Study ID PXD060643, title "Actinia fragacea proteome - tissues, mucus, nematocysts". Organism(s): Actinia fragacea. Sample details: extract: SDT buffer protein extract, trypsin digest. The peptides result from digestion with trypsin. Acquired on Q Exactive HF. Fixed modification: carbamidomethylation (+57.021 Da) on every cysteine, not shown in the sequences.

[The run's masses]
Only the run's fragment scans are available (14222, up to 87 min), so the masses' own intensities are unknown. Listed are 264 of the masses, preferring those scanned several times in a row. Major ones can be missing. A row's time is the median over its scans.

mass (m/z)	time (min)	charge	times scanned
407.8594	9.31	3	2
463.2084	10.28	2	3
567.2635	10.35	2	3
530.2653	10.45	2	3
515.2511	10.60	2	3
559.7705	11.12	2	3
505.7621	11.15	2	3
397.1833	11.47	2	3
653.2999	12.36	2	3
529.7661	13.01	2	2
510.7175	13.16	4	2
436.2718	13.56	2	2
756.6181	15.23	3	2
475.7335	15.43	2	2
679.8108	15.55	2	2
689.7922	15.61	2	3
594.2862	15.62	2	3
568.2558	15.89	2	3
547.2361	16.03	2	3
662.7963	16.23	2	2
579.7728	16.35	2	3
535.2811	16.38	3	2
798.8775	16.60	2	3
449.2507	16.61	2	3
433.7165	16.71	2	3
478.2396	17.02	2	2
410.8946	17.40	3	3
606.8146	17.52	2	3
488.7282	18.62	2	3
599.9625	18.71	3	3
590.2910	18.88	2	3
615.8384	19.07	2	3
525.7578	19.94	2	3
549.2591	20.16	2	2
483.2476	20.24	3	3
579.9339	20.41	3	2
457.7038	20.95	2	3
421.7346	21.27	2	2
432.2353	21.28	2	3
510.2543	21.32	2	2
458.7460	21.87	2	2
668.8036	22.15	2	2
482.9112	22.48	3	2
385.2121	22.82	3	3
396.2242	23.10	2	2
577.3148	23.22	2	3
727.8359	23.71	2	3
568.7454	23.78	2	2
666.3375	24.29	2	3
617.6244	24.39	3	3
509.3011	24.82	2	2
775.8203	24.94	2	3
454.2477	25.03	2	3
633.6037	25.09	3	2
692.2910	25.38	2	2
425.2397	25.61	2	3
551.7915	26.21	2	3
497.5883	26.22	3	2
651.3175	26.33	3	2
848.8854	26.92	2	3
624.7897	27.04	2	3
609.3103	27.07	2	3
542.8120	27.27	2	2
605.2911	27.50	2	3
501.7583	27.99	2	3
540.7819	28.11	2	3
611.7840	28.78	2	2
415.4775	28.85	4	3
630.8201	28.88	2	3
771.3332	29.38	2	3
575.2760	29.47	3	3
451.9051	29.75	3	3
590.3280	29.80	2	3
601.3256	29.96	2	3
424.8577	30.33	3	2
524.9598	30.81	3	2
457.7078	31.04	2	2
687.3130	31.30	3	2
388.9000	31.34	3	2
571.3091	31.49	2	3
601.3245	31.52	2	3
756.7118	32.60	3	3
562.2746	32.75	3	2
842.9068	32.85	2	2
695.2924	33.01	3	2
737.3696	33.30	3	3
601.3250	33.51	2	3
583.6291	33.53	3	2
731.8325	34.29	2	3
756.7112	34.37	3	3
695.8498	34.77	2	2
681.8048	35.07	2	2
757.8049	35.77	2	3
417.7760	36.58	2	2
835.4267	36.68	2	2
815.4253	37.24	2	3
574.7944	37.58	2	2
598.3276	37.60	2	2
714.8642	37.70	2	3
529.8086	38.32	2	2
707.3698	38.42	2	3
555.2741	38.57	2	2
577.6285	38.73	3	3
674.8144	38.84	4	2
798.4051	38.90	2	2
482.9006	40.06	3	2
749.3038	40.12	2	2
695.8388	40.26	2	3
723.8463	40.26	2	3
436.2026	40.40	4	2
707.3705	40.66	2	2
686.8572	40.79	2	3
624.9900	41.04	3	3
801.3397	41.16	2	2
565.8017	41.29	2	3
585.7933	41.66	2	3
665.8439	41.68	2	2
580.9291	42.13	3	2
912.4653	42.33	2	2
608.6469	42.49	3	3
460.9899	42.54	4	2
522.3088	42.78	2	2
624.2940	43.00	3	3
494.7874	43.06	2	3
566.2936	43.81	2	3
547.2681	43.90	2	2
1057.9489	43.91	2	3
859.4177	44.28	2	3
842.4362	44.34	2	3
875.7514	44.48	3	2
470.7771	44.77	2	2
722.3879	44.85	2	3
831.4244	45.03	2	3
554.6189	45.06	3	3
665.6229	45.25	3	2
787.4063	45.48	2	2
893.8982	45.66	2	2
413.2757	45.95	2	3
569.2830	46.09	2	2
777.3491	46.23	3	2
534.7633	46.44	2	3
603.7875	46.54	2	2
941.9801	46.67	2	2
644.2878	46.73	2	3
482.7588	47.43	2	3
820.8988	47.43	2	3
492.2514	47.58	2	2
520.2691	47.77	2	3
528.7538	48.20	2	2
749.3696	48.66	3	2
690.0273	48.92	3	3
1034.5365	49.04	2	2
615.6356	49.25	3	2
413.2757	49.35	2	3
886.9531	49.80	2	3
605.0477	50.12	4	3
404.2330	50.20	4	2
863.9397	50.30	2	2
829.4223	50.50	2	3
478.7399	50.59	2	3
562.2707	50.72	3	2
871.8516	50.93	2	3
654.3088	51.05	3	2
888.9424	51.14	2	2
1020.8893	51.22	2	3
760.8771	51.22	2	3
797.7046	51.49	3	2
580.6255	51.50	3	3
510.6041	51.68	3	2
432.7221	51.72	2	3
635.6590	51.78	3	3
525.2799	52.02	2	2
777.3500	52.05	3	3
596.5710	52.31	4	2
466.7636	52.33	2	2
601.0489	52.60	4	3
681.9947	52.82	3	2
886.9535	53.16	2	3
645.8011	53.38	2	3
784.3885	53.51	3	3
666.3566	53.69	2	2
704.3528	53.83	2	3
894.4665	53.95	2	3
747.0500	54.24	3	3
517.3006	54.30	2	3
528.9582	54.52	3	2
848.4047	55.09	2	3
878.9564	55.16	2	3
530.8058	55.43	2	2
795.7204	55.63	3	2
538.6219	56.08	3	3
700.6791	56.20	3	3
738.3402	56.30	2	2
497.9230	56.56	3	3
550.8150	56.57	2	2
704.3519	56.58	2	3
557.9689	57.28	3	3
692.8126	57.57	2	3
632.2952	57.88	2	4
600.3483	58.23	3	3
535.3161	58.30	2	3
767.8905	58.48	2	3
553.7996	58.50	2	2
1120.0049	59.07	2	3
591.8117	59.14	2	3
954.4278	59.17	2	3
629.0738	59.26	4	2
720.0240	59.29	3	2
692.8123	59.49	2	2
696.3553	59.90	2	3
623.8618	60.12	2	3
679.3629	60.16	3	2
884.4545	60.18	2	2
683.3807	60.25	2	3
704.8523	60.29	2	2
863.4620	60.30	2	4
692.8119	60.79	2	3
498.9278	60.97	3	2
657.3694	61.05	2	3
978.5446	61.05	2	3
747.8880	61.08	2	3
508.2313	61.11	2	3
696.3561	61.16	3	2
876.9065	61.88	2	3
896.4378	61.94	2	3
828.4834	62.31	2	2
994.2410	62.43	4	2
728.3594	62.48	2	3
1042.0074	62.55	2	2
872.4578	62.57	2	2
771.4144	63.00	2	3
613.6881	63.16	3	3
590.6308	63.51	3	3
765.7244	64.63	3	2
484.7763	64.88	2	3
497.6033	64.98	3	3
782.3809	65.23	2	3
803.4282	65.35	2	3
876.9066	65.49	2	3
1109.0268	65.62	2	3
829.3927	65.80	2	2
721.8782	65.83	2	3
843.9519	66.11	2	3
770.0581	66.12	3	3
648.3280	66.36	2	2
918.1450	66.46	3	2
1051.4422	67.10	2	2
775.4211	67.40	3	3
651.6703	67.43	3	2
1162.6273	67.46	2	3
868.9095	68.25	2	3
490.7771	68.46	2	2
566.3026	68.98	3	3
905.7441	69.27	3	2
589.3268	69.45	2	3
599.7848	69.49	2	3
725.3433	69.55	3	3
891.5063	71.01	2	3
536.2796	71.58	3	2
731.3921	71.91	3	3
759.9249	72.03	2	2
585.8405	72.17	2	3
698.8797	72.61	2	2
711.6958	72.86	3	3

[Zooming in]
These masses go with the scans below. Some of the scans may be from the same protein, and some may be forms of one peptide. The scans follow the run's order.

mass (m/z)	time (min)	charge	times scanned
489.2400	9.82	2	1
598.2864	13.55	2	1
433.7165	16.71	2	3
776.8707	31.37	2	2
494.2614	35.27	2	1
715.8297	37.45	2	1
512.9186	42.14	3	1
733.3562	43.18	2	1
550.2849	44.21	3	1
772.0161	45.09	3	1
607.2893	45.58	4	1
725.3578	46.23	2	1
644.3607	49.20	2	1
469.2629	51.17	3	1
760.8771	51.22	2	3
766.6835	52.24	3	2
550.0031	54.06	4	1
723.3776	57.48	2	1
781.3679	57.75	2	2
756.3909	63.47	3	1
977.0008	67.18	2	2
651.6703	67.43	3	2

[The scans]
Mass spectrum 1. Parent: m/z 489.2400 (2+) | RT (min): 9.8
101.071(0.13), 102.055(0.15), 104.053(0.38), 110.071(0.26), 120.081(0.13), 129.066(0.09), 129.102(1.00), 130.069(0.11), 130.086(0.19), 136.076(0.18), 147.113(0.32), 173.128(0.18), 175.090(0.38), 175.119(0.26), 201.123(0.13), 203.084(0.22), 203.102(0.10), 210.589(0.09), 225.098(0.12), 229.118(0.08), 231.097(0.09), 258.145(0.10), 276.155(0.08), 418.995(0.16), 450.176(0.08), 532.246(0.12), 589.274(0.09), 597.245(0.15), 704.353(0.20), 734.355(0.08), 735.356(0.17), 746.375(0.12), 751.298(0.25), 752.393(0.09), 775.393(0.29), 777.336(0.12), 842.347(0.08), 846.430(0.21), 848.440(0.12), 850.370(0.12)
Identified fragments: 147.113: y1; 704.353: y7; 775.393: y8; 846.430: y9; 203.084: b2; 129.102: y1-H2O; 130.086: y1-NH3; 175.090: a2; 101.071: immonium Q; 102.055: immonium E; 104.053: immonium M
Top candidate: MAASGEQVGK
Probability: 0.85

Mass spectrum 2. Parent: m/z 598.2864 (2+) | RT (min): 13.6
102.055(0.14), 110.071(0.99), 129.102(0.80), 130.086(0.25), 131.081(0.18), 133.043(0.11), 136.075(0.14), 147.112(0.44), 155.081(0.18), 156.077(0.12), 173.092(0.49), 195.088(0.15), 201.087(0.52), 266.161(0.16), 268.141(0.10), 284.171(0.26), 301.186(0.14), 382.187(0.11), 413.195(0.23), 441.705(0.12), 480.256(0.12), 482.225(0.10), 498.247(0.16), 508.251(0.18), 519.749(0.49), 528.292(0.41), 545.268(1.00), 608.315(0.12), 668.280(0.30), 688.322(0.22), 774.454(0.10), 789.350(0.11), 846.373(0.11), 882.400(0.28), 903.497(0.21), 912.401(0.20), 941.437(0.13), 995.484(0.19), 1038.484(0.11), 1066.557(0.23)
Identified fragments: 147.112: y1; 284.171: y2; 528.292: y4; 688.322: y5; 413.195: y6++; 882.400: y7; 441.705: y7++; 995.484: y8; 498.247: y8++; 201.087: b2; 508.251: b5; 668.280: b6; 912.401: b8; 129.102: y1-H2O; 130.086: y1-NH3; 266.161: y2-H2O; 173.092: a2; 480.256: a5; 195.088: int(GH); 382.187: int(PFH); 102.055: immonium E; 110.071: immonium H; 133.043: immonium C(cam)
Top candidate: AELGHCPFHK
Probability: 0.99

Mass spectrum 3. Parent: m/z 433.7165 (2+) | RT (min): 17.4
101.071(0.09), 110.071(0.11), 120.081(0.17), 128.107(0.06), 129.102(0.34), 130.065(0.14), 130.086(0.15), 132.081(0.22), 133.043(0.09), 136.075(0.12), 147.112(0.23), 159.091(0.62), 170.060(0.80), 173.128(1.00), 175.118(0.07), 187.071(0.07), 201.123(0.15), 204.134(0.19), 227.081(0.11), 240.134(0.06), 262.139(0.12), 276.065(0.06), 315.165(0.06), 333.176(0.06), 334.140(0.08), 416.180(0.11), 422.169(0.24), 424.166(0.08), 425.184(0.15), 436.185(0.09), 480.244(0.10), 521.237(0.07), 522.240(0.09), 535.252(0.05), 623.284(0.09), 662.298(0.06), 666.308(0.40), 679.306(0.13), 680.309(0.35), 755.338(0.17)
Identified fragments: 147.112: y1; 204.134: y2; 333.176: y3; 480.244: y4; 666.308: y6; 201.123: b2; 129.102: y1-H2O; 130.086: y1-NH3; 315.165: y3-H2O; 240.134: b3-H2O; 173.128: a2; 334.140: int(GEF); 120.081: immonium F
Top candidate: TVGEFEGK
Probability: 0.99

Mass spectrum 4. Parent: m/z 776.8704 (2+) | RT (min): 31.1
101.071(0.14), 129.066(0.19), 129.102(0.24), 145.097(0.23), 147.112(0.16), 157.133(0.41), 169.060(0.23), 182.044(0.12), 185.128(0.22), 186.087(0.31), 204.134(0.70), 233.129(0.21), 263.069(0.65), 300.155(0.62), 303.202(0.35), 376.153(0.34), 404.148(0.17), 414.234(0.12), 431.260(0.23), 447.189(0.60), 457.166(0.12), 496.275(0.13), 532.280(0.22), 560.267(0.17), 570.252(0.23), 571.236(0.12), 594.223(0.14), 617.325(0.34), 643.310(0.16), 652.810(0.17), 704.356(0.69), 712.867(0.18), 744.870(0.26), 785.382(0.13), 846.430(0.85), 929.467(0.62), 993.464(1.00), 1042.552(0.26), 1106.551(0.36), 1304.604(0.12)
Relative to scan 1, the neutral mass is about 575.26 Da heavier. Recurring here: that scan's y1, y7 and y9.
Identified fragments: 147.112: y1; 204.134: y2; 303.202: y3; 431.260: y4; 617.325: y6; 704.356: y7; 846.430: y9; 993.464: y10; 1106.551: y11; 185.128: b2; 300.155: b3; 447.189: b4; 129.102: y1-H2O; 414.234: y4-NH3; 929.467: y10-CH4SO; 1042.552: y11-CH4SO; 1304.604: y13-CH4SO; 496.275: b5-CH4SO; 643.310: b6-CH4SO; 785.382: b8-CH4SO; 157.133: a2; 744.870: prec-CH4SO++; 263.069: int(DM(+15.99)); 376.153: int(LDM(+15.99)); 101.071: immonium Q
Top candidate: ALDM(+15.99)IM(+15.99)AASGEQVGK
Probability: 0.99

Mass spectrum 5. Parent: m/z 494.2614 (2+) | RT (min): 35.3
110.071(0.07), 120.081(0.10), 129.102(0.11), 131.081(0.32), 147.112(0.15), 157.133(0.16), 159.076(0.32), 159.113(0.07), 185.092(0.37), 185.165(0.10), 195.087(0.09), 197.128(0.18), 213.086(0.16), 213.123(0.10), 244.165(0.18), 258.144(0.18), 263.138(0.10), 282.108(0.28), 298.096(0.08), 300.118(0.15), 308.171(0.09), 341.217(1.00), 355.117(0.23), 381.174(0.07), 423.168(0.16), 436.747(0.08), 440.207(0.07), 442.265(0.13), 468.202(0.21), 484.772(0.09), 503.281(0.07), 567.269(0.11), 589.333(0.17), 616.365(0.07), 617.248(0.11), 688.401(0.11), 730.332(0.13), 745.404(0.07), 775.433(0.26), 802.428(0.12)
Identified fragments: 147.112: y1; 244.165: y2; 341.217: y3; 442.265: y4; 589.333: y5; 688.401: y6; 775.433: y7; 436.747: y8++; 213.086: b2; 300.118: b3; 129.102: y1-H2O; 213.123: y4-NH3++; 282.108: b3-H2O; 381.174: b4-H2O; 185.092: a2; 120.081: immonium F
Top candidate: DPSVFTPPK
Probability: 0.99

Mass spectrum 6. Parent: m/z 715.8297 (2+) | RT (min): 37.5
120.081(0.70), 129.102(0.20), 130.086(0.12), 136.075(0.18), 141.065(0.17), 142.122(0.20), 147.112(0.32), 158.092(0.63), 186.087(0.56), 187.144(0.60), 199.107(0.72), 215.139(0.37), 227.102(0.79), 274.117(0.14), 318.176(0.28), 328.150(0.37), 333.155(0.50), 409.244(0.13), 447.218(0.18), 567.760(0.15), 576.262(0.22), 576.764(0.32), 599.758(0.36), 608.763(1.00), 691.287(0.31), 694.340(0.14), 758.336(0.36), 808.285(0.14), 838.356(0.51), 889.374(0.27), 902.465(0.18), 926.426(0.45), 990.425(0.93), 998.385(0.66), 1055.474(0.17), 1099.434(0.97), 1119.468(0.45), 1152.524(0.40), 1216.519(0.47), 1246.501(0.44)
Identified fragments: 147.112: y1; 409.244: y3; 758.336: y6; 889.374: y7; 990.425: y8; 1119.468: y9; 1216.519: y10; 608.763: y10++; 215.139: b2; 129.102: y1-H2O; 130.086: y1-NH3; 694.340: y6-CH4SO; 926.426: y8-CH4SO; 1055.474: y9-CH4SO; 1152.524: y10-CH4SO; 576.764: y10-CH4SO++; 599.758: y10-H2O++; 187.144: a2; 328.150: int(TPE); 136.075: immonium Y
Top candidate: ITPETMSM(+15.99)DYVK
Probability: 0.98

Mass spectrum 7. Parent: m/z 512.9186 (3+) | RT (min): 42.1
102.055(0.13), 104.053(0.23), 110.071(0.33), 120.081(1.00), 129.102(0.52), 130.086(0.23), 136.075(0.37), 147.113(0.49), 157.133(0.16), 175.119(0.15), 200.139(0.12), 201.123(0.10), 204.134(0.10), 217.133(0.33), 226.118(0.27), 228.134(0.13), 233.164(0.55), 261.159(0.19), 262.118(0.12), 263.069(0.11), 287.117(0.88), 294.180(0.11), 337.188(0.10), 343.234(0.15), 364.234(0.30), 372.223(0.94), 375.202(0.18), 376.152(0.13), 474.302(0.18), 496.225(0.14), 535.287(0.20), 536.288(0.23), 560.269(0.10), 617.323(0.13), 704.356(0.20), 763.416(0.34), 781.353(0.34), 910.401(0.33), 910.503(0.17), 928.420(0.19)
Relative to scan 4, this peptide measures about 15.99 Da lighter. The peaks in common include that scan's y1, y2, y6 and y7.
Identified fragments: 147.113: y1; 204.134: y2; 617.323: y6; 704.356: y7; 560.269: b5; 129.102: y1-H2O; 130.086: y1-NH3; 157.133: a2; 102.055: immonium E; 104.053: immonium M
Top candidate: ALDM(+15.99)IMAASGEQVGK
Probability: 0.75
Alternative assignments: ALDMIM(+15.99)AASGEQVGK (0.10)

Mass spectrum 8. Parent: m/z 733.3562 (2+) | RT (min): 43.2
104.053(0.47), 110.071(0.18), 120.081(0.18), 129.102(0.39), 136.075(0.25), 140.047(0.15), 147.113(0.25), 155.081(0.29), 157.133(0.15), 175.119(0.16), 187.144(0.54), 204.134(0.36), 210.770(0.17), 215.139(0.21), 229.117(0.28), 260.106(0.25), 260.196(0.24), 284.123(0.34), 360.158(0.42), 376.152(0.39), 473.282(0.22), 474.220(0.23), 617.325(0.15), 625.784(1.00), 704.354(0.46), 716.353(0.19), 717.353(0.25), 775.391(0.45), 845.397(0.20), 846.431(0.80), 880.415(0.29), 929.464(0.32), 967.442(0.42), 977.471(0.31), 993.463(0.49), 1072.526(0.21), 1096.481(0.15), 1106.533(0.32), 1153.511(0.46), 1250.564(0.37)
Compared with scan 4, this peptide measures about 87.03 Da lighter. Recurring here: that scan's y1, y2, y6, y7, y9 and y10. Moved by the same mass: that scan's b4 to 360.158 (b3 here).
Identified fragments: 147.113: y1; 204.134: y2; 617.325: y6; 704.354: y7; 775.391: y8; 846.431: y9; 993.463: y10; 229.117: b2; 360.158: b3; 129.102: y1-H2O; 929.464: y10-CH4SO; 104.053: immonium M
Top candidate: LDMIM(+15.99)AASGEQVGK
Probability: 0.95

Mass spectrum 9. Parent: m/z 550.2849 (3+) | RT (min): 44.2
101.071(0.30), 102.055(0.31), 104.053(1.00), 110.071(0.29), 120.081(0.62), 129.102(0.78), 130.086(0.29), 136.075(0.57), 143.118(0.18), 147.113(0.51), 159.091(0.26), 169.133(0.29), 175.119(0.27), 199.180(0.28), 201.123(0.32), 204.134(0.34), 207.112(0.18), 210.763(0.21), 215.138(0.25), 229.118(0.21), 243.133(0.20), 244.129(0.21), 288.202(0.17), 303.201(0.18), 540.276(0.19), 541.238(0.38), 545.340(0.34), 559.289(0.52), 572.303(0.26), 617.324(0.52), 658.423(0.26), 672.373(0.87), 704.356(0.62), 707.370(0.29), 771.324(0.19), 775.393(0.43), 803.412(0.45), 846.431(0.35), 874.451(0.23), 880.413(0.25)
Against scan 1, the neutral mass is about 671.37 Da heavier. Recurring here: scan 1's y1, y7, y8 and y9. Moved by the same mass: scan 1's b2 to 874.451 (b8 here).
Identified fragments: 147.113: y1; 204.134: y2; 303.201: y3; 617.324: y6; 704.356: y7; 775.393: y8; 846.431: y9; 559.289: b5; 672.373: b6; 803.412: b7; 874.451: b8; 129.102: y1-H2O; 130.086: y1-NH3; 201.123: int(LD-CO); 229.118: int(LD); 101.071: immonium Q; 102.055: immonium E; 104.053: immonium M
Top candidate: KALDMIMAASGEQVGK
Probability: 0.99

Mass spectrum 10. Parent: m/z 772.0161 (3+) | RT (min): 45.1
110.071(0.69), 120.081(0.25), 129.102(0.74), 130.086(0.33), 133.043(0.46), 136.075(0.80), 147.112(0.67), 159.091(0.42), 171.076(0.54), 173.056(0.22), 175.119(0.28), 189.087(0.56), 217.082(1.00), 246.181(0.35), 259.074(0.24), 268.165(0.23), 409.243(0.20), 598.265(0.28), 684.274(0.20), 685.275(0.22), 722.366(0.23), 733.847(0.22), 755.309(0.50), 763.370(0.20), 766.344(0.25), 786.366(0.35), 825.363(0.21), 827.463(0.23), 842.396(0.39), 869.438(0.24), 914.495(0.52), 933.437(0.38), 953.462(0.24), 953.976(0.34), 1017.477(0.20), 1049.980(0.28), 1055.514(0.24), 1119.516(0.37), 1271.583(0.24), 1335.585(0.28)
Identified fragments: 147.112: y1; 246.181: y2; 409.243: y3; 786.366: y6; 933.437: y7; 1119.516: y8; 1335.585: y10; 217.082: b2; 598.265: b11++; 129.102: y1-H2O; 130.086: y1-NH3; 722.366: y6-CH4SO; 869.438: y7-CH4SO; 1055.514: y8-CH4SO; 825.363: b8-NH3; 189.087: a2; 766.344: prec-NH3+++; 173.056: int(DG); 110.071: immonium H; 120.081: immonium F; 136.075: immonium Y; 159.091: immonium W
Top candidate: TDGDDKPIHSEWFTM(+15.99)EYVK
Probability: 0.99

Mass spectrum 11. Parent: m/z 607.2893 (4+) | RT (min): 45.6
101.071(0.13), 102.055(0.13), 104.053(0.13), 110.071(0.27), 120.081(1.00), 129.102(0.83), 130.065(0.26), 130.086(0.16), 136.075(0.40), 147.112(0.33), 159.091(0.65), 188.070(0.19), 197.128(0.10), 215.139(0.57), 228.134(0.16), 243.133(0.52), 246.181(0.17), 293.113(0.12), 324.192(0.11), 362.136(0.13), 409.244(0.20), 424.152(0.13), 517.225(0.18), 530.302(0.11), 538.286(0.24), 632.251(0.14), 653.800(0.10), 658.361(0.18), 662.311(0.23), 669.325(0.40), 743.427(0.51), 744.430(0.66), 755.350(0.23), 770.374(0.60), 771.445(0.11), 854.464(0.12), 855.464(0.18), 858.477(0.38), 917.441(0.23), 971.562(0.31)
Compared with scan 10, the neutral mass is about 112.10 Da heavier. Shared peaks include scan 10's y1, y2 and y3.
Identified fragments: 147.112: y1; 246.181: y2; 409.244: y3; 538.286: y4; 669.325: y5; 770.374: y6; 917.441: y7; 517.225: b5; 632.251: b6; 662.311: b12++; 755.350: b13++; 129.102: y1-H2O; 130.086: y1-NH3; 653.800: b12-NH3++; 293.113: int(EY); 362.136: int(TME); 424.152: int(MEY); 102.055: immonium E; 104.053: immonium M; 110.071: immonium H; 120.081: immonium F; 136.075: immonium Y; 159.091: immonium W
Top candidate: KTDGDDKPIHSEWFTMEYVK
Probability: 0.99

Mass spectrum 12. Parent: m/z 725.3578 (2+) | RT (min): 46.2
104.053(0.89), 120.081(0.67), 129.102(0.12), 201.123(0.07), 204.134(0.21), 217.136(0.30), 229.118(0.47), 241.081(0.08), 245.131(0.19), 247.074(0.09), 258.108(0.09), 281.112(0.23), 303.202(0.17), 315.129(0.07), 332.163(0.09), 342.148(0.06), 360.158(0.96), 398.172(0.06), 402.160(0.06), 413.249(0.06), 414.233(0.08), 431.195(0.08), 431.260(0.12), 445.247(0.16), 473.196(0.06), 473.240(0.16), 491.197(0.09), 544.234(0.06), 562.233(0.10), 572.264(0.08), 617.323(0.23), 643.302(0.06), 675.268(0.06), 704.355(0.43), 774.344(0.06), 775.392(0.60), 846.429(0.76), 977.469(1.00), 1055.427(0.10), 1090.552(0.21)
Relative to scan 8, this peptide measures about 16.00 Da lighter. Recurring here: scan 8's b2, b3, y2, y6, y7, y8 and y9. Moved by the same mass: scan 8's y10 to 977.469.
Identified fragments: 204.134: y2; 303.202: y3; 431.260: y4; 617.323: y6; 704.355: y7; 775.392: y8; 846.429: y9; 977.469: y10; 1090.552: y11; 229.118: b2; 360.158: b3; 473.240: b4; 129.102: y1-H2O; 413.249: y4-H2O; 414.233: y4-NH3; 342.148: b3-H2O; 201.123: a2; 332.163: a3; 445.247: a4; 217.136: int(MI-CO); 245.131: int(MI); 247.074: int(DM); 258.108: int(EQ); 315.129: int(GEQ); 402.160: int(SGEQ); 491.197: int(DMIM); 104.053: immonium M
Top candidate: LDMIMAASGEQVGK
Probability: 0.99

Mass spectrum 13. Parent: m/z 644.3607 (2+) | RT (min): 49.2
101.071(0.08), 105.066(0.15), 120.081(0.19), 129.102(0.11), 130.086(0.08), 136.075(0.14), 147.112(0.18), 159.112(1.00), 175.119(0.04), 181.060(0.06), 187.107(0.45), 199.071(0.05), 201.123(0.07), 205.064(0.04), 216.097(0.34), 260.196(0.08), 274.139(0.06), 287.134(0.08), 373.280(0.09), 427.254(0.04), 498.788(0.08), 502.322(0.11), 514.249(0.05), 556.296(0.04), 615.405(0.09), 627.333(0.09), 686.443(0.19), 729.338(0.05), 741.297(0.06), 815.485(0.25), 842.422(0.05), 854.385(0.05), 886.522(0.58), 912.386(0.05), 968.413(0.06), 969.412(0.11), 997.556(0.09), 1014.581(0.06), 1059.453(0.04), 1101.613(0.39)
Identified fragments: 147.112: y1; 260.196: y2; 373.280: y3; 502.322: y4; 615.405: y5; 686.443: y6; 815.485: y7; 886.522: y8; 1014.581: y9; 1101.613: y10; 187.107: b2; 274.139: b3; 129.102: y1-H2O; 130.086: y1-NH3; 997.556: y9-NH3; 498.788: y9-H2O++; 159.112: a2; 216.097: int(SQ); 287.134: int(SQA); 427.254: int(ALEL); 101.071: immonium Q
Top candidate: SVSQAEALELIK
Probability: 0.99

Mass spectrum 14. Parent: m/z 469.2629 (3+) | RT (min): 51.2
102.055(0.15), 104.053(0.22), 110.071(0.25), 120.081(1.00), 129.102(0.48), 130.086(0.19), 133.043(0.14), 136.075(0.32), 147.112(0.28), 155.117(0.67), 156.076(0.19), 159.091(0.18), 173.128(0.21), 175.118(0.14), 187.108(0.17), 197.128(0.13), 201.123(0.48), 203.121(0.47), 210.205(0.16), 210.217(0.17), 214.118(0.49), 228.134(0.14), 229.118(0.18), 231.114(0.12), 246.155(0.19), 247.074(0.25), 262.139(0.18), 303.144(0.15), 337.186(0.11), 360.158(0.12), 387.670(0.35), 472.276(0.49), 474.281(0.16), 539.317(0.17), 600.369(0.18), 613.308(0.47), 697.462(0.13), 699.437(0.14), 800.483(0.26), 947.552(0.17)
Identified fragments: 147.112: y1; 262.139: y2; 472.276: y4; 600.369: y5; 699.437: y6; 800.483: y7; 947.552: y8; 474.281: y8++; 231.114: b2; 129.102: y1-H2O; 130.086: y1-NH3; 203.121: a2; 360.158: int(MDL); 104.053: immonium M; 120.081: immonium F
Top candidate: VMDLFTVKPIDK
Probability: 0.99

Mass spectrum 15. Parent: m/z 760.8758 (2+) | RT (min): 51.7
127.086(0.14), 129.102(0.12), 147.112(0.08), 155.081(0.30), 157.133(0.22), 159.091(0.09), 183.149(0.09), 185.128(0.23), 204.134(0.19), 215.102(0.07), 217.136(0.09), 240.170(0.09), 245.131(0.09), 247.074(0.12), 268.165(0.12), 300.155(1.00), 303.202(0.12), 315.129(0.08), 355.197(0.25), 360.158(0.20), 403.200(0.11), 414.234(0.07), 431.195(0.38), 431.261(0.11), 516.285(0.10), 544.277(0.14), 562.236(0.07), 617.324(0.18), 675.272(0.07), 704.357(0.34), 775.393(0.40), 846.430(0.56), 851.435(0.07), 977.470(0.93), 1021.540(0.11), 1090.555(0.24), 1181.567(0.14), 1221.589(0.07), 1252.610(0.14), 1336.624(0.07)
Against scan 4, the neutral mass is about 31.99 Da lighter. Recurring here: scan 4's b3, y1, y2, y3, y4, y6, y7 and y9.
Identified fragments: 147.112: y1; 204.134: y2; 303.202: y3; 431.261: y4; 617.324: y6; 704.357: y7; 775.393: y8; 846.430: y9; 977.470: y10; 1090.555: y11; 1221.589: y12; 1336.624: y13; 185.128: b2; 300.155: b3; 431.195: b4; 544.277: b5; 129.102: y1-H2O; 414.234: y4-NH3; 157.133: a2; 403.200: a4; 516.285: a5; 217.136: int(MI-CO); 245.131: int(MI); 247.074: int(DM); 315.129: int(GEQ); 360.158: int(LDM)
Top candidate: ALDMIMAASGEQVGK
Probability: 0.99

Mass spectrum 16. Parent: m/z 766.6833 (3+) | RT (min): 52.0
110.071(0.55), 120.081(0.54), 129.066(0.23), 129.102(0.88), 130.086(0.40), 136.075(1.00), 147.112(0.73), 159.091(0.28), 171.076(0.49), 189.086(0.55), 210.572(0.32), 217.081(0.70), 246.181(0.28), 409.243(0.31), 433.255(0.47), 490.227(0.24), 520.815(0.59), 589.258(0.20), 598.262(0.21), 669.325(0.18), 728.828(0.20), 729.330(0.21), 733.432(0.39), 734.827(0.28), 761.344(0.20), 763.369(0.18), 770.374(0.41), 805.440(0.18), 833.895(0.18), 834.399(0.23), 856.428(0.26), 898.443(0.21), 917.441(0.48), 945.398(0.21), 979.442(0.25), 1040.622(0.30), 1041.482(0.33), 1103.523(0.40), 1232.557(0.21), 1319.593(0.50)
Against scan 10, this peptide measures about 16.00 Da lighter. Recurring here: scan 10's b2, b11++, y1, y2 and y3. Moved by the same mass: that scan's y6 to 770.374, y7 to 917.441, y8 to 1103.523, y10 to 1319.593.
Identified fragments: 147.112: y1; 246.181: y2; 409.243: y3; 669.325: y5; 770.374: y6; 917.441: y7; 1103.523: y8; 1232.557: y9; 1319.593: y10; 728.828: y11++; 833.895: y13++; 1041.482: y17++; 217.081: b2; 979.442: b9; 490.227: b9++; 598.262: b11++; 945.398: b16++; 129.102: y1-H2O; 130.086: y1-NH3; 589.258: b11-H2O++; 189.086: a2; 110.071: immonium H; 120.081: immonium F; 136.075: immonium Y; 159.091: immonium W; 729.330: y11++ isotope; 834.399: y13++ isotope
Top candidate: TDGDDKPIHSEWFTMEYVK
Probability: 0.99

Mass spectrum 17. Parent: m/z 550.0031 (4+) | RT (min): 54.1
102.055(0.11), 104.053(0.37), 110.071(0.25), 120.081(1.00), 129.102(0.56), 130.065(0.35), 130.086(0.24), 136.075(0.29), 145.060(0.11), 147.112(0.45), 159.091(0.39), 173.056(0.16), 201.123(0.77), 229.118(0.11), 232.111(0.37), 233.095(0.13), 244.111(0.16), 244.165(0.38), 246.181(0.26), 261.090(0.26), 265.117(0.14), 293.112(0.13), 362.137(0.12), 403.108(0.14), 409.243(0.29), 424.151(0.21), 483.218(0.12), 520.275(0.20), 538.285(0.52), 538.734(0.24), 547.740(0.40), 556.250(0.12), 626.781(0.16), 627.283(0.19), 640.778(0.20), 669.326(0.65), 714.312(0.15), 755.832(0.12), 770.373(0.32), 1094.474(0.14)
Compared with scan 16, this peptide measures about 101.04 Da lighter. The peaks in common include that scan's y1, y2, y3, y5 and y6. Moved by the same mass, divided by the ion's charge: scan 16's b11++ to 547.740 (b10++ here).
Identified fragments: 147.112: y1; 246.181: y2; 409.243: y3; 538.285: y4; 669.326: y5; 770.373: y6; 173.056: b2; 403.108: b4; 483.218: b9++; 1094.474: b10; 547.740: b10++; 640.778: b11++; 714.312: b12++; 129.102: y1-H2O; 130.086: y1-NH3; 520.275: y4-H2O; 538.734: b10-H2O++; 755.832: b13-H2O++; 145.060: a2; 233.095: int(TM); 261.090: int(ME); 265.117: int(EY-CO); 293.112: int(EY); 362.137: int(TME); 424.151: int(MEY); 102.055: immonium E; 104.053: immonium M; 110.071: immonium H; 120.081: immonium F; 136.075: immonium Y; 159.091: immonium W
Top candidate: DGDDKPIHSEWFTMEYVK
Probability: 0.99

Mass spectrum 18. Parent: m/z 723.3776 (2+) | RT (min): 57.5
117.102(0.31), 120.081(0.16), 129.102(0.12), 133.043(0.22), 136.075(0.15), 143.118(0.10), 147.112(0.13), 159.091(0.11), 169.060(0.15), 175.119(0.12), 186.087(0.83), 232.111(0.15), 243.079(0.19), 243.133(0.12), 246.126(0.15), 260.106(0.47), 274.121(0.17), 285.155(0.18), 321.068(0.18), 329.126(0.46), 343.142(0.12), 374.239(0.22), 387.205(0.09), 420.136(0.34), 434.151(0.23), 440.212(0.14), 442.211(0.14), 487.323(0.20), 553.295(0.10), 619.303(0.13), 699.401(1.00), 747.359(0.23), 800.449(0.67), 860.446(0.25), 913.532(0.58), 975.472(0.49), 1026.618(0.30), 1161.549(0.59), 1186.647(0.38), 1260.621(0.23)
Identified fragments: none made
Top candidate: no reliable match
Several fragments fit a peptide of similar m/z: GQVWDLQDDLTR/2 at m/z 723.35, with 175.119: y1; 186.087: b2; 285.155: b3; 619.303: y5; 747.359: y6; 860.446: y7; 975.472: y8; 1161.549: y9; 1260.621: y10

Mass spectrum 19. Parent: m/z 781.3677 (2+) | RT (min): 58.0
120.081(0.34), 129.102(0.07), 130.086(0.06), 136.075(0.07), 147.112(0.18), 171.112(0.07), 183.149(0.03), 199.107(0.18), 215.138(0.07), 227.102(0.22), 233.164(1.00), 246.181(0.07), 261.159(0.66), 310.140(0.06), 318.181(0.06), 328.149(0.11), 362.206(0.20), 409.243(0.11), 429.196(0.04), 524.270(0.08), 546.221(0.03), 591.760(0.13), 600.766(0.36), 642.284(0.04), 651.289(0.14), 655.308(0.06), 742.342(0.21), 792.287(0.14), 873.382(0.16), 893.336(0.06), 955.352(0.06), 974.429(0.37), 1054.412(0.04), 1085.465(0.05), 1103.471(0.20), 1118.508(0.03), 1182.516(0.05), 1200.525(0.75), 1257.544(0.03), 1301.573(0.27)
Identified fragments: 147.112: y1; 246.181: y2; 409.243: y3; 524.270: y4; 655.308: y5; 742.342: y6; 873.382: y7; 974.429: y8; 1103.471: y9; 1200.525: y10; 600.766: y10++; 1301.573: y11; 651.289: y11++; 261.159: b2; 362.206: b3; 129.102: y1-H2O; 130.086: y1-NH3; 1085.465: y9-H2O; 1182.516: y10-H2O; 591.760: y10-H2O++; 642.284: y11-H2O++; 233.164: a2; 171.112: int(TP-CO); 199.107: int(TP); 215.138: int(IT); 227.102: int(PE); 310.140: int(TPE-H2O); 328.149: int(TPE); 429.196: int(TPET); 546.221: int(PETMS); 120.081: immonium F; 136.075: immonium Y
Top candidate: FITPETMSMDYVK
Probability: 0.99

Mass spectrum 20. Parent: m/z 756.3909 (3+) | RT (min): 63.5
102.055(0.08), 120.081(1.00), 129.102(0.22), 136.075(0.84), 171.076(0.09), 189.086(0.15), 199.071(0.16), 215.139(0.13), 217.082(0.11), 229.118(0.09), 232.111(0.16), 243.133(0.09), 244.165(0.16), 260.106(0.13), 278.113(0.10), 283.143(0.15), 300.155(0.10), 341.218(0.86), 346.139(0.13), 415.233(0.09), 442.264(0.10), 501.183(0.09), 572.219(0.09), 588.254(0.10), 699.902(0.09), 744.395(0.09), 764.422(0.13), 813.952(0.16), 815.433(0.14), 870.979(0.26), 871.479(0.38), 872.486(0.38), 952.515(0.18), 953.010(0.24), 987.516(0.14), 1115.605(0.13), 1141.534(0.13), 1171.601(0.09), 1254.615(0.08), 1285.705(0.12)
Relative to scan 5, this peptide measures about 1279.64 Da heavier. Recurring here: scan 5's y2, y3 and y4.
Identified fragments: 244.165: y2; 341.218: y3; 442.264: y4; 872.486: y8; 987.516: y9; 1115.605: y10; 1285.705: y12; 699.902: y13++; 764.422: y14++; 813.952: y15++; 870.979: y16++; 952.515: y17++; 217.082: b2; 129.102: y1-H2O; 199.071: b2-H2O; 346.139: b3-H2O; 102.055: a1; 189.086: a2; 215.139: int(EL-CO); 229.118: int(VE); 243.133: int(EL); 278.113: int(YN); 300.155: int(ELG); 120.081: immonium F; 136.075: immonium Y; 871.479: y16++ isotope; 953.010: y17++ isotope
Top candidate: ESFYNVELGIKDPSVFTPPK
Probability: 0.99

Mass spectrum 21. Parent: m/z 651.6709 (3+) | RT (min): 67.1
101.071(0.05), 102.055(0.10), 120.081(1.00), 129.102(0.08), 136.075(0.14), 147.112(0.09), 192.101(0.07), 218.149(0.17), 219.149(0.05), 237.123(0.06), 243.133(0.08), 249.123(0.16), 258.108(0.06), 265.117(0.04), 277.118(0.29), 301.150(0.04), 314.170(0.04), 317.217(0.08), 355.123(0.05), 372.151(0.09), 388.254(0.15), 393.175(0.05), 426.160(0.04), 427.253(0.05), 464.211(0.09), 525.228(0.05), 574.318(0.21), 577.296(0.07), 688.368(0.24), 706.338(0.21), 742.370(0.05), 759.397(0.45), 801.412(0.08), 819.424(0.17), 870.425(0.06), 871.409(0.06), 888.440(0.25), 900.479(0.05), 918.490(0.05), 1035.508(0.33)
Identified fragments: 147.112: y1; 218.149: y2; 317.217: y3; 388.254: y4; 574.318: y6; 759.397: y8; 888.440: y9; 1035.508: y10; 265.117: b2; 393.175: b3; 464.211: b4; 577.296: b5; 706.338: b6; 819.424: b7; 918.490: b8; 129.102: y1-H2O; 742.370: y8-NH3; 870.425: y9-H2O; 871.409: y9-NH3; 801.412: b7-H2O; 900.479: b8-H2O; 237.123: a2; 243.133: int(LE); 249.123: int(FE-CO); 258.108: int(GEA); 277.118: int(FE); 301.150: int(TQA); 314.170: int(ALE); 372.151: int(EANG); 427.253: int(ALEL); 101.071: immonium Q; 102.055: immonium E; 120.081: immonium F; 136.075: immonium Y
Top candidate: YTQALELVFEANGEAVAK
Probability: 0.99

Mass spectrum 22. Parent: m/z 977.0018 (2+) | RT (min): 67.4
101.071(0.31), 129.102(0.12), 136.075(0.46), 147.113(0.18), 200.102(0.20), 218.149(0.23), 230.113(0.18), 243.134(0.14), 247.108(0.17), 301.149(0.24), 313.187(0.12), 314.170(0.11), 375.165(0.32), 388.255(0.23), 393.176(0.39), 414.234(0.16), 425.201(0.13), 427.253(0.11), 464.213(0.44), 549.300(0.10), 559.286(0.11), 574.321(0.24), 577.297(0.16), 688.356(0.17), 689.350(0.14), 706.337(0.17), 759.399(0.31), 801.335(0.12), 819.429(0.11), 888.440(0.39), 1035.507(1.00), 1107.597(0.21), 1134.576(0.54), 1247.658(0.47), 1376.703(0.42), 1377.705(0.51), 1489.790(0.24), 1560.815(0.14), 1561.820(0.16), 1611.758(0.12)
The same neutral mass as scan 21, in a different charge state and at about the same time. The peaks in common include scan 21's b7, y1, y2, y4, y6, y8, y9 and y10.
Identified fragments: 147.113: y1; 218.149: y2; 388.255: y4; 574.321: y6; 688.356: y7; 759.399: y8; 888.440: y9; 1035.507: y10; 1134.576: y11; 1247.658: y12; 1376.703: y13; 1489.790: y14; 1560.815: y15; 393.176: b3; 464.213: b4; 577.297: b5; 706.337: b6; 819.429: b7; 129.102: y1-H2O; 247.108: b2-H2O; 375.165: b3-H2O; 559.286: b5-H2O; 549.300: a5; 200.102: int(QA); 230.113: int(TQ); 243.134: int(LE); 301.149: int(TQA); 313.187: int(QAL); 314.170: int(ALE); 414.234: int(TQAL); 427.253: int(ALEL); 101.071: immonium Q; 136.075: immonium Y; 1377.705: y13 isotope; 1561.820: y15 isotope
Top candidate: YTQALELVFEANGEAVAK
Probability: 0.99

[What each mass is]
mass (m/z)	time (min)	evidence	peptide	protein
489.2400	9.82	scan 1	MAASGEQVGK	Uncharacterized protein LOC116290938 (A0A6P8HMQ5)
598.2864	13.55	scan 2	AELGHCPFHK	Uncharacterized protein LOC116290938 (A0A6P8HMQ5)
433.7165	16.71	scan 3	TVGEFEGK	Uncharacterized protein LOC116290938 (A0A6P8HMQ5)
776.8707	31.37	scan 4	ALDM(+15.99)IM(+15.99)AASGEQVGK	Uncharacterized protein LOC116290938 (A0A6P8HMQ5)
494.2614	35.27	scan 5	DPSVFTPPK	Mammalian ependymin-related protein 1-like isoform X1 (A0A6P8IAB4)
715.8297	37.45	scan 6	ITPETMSM(+15.99)DYVK	Uncharacterized protein LOC116290938 (A0A6P8HMQ5)
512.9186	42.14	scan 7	ALDM(+15.99)IMAASGEQVGK (site uncertain)	Uncharacterized protein LOC116290938 (A0A6P8HMQ5)
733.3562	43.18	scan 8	LDMIM(+15.99)AASGEQVGK	Uncharacterized protein LOC116290938 (A0A6P8HMQ5)
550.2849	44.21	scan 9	KALDMIMAASGEQVGK	Uncharacterized protein LOC116290938 (A0A6P8HMQ5)
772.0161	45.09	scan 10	TDGDDKPIHSEWFTM(+15.99)EYVK	Uncharacterized protein LOC116290938 (A0A6P8HMQ5)
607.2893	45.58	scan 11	KTDGDDKPIHSEWFTMEYVK	Uncharacterized protein LOC116290938 (A0A6P8HMQ5)
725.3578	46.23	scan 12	LDMIMAASGEQVGK	Uncharacterized protein LOC116290938 (A0A6P8HMQ5)
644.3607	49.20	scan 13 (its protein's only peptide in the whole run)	SVSQAEALELIK	Profilin (A0A6P8IC35) (rests on one peptide)
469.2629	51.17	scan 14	VMDLFTVKPIDK	transketolase (A0A6P8IW28)
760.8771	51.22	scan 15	ALDMIMAASGEQVGK	Uncharacterized protein LOC116290938 (A0A6P8HMQ5)
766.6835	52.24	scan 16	TDGDDKPIHSEWFTMEYVK	Uncharacterized protein LOC116290938 (A0A6P8HMQ5)
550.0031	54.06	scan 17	DGDDKPIHSEWFTMEYVK	Uncharacterized protein LOC116290938 (A0A6P8HMQ5)
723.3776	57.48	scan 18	unknown	-
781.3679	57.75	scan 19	FITPETMSMDYVK	Uncharacterized protein LOC116290938 (A0A6P8HMQ5)
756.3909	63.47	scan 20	ESFYNVELGIKDPSVFTPPK	Mammalian ependymin-related protein 1-like isoform X1 (A0A6P8IAB4)
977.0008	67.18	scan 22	YTQALELVFEANGEAVAK	Uncharacterized protein LOC116290938 (A0A6P8HMQ5)
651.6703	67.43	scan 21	YTQALELVFEANGEAVAK	Uncharacterized protein LOC116290938 (A0A6P8HMQ5)

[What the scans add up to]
- Scans 1, 2, 3, 4, 6, 7, 8, 9, 10, 11, 12, 15, 16, 17, 19, 21 and 22: 12 peptides of Uncharacterized protein LOC116290938 (LOC116290938, A0A6P8HMQ5, Actinia tenebrosa). These scans cover residues 206-215, 303-318, 332-351, 391-398, 524-541 and 562-574 of its 676 residues.
- Scans 5 and 20: 2 peptides of Mammalian ependymin-related protein 1-like isoform X1 (LOC116299585, A0A6P8IAB4, Actinia tenebrosa). These scans cover residues 165-184 of its 201 residues.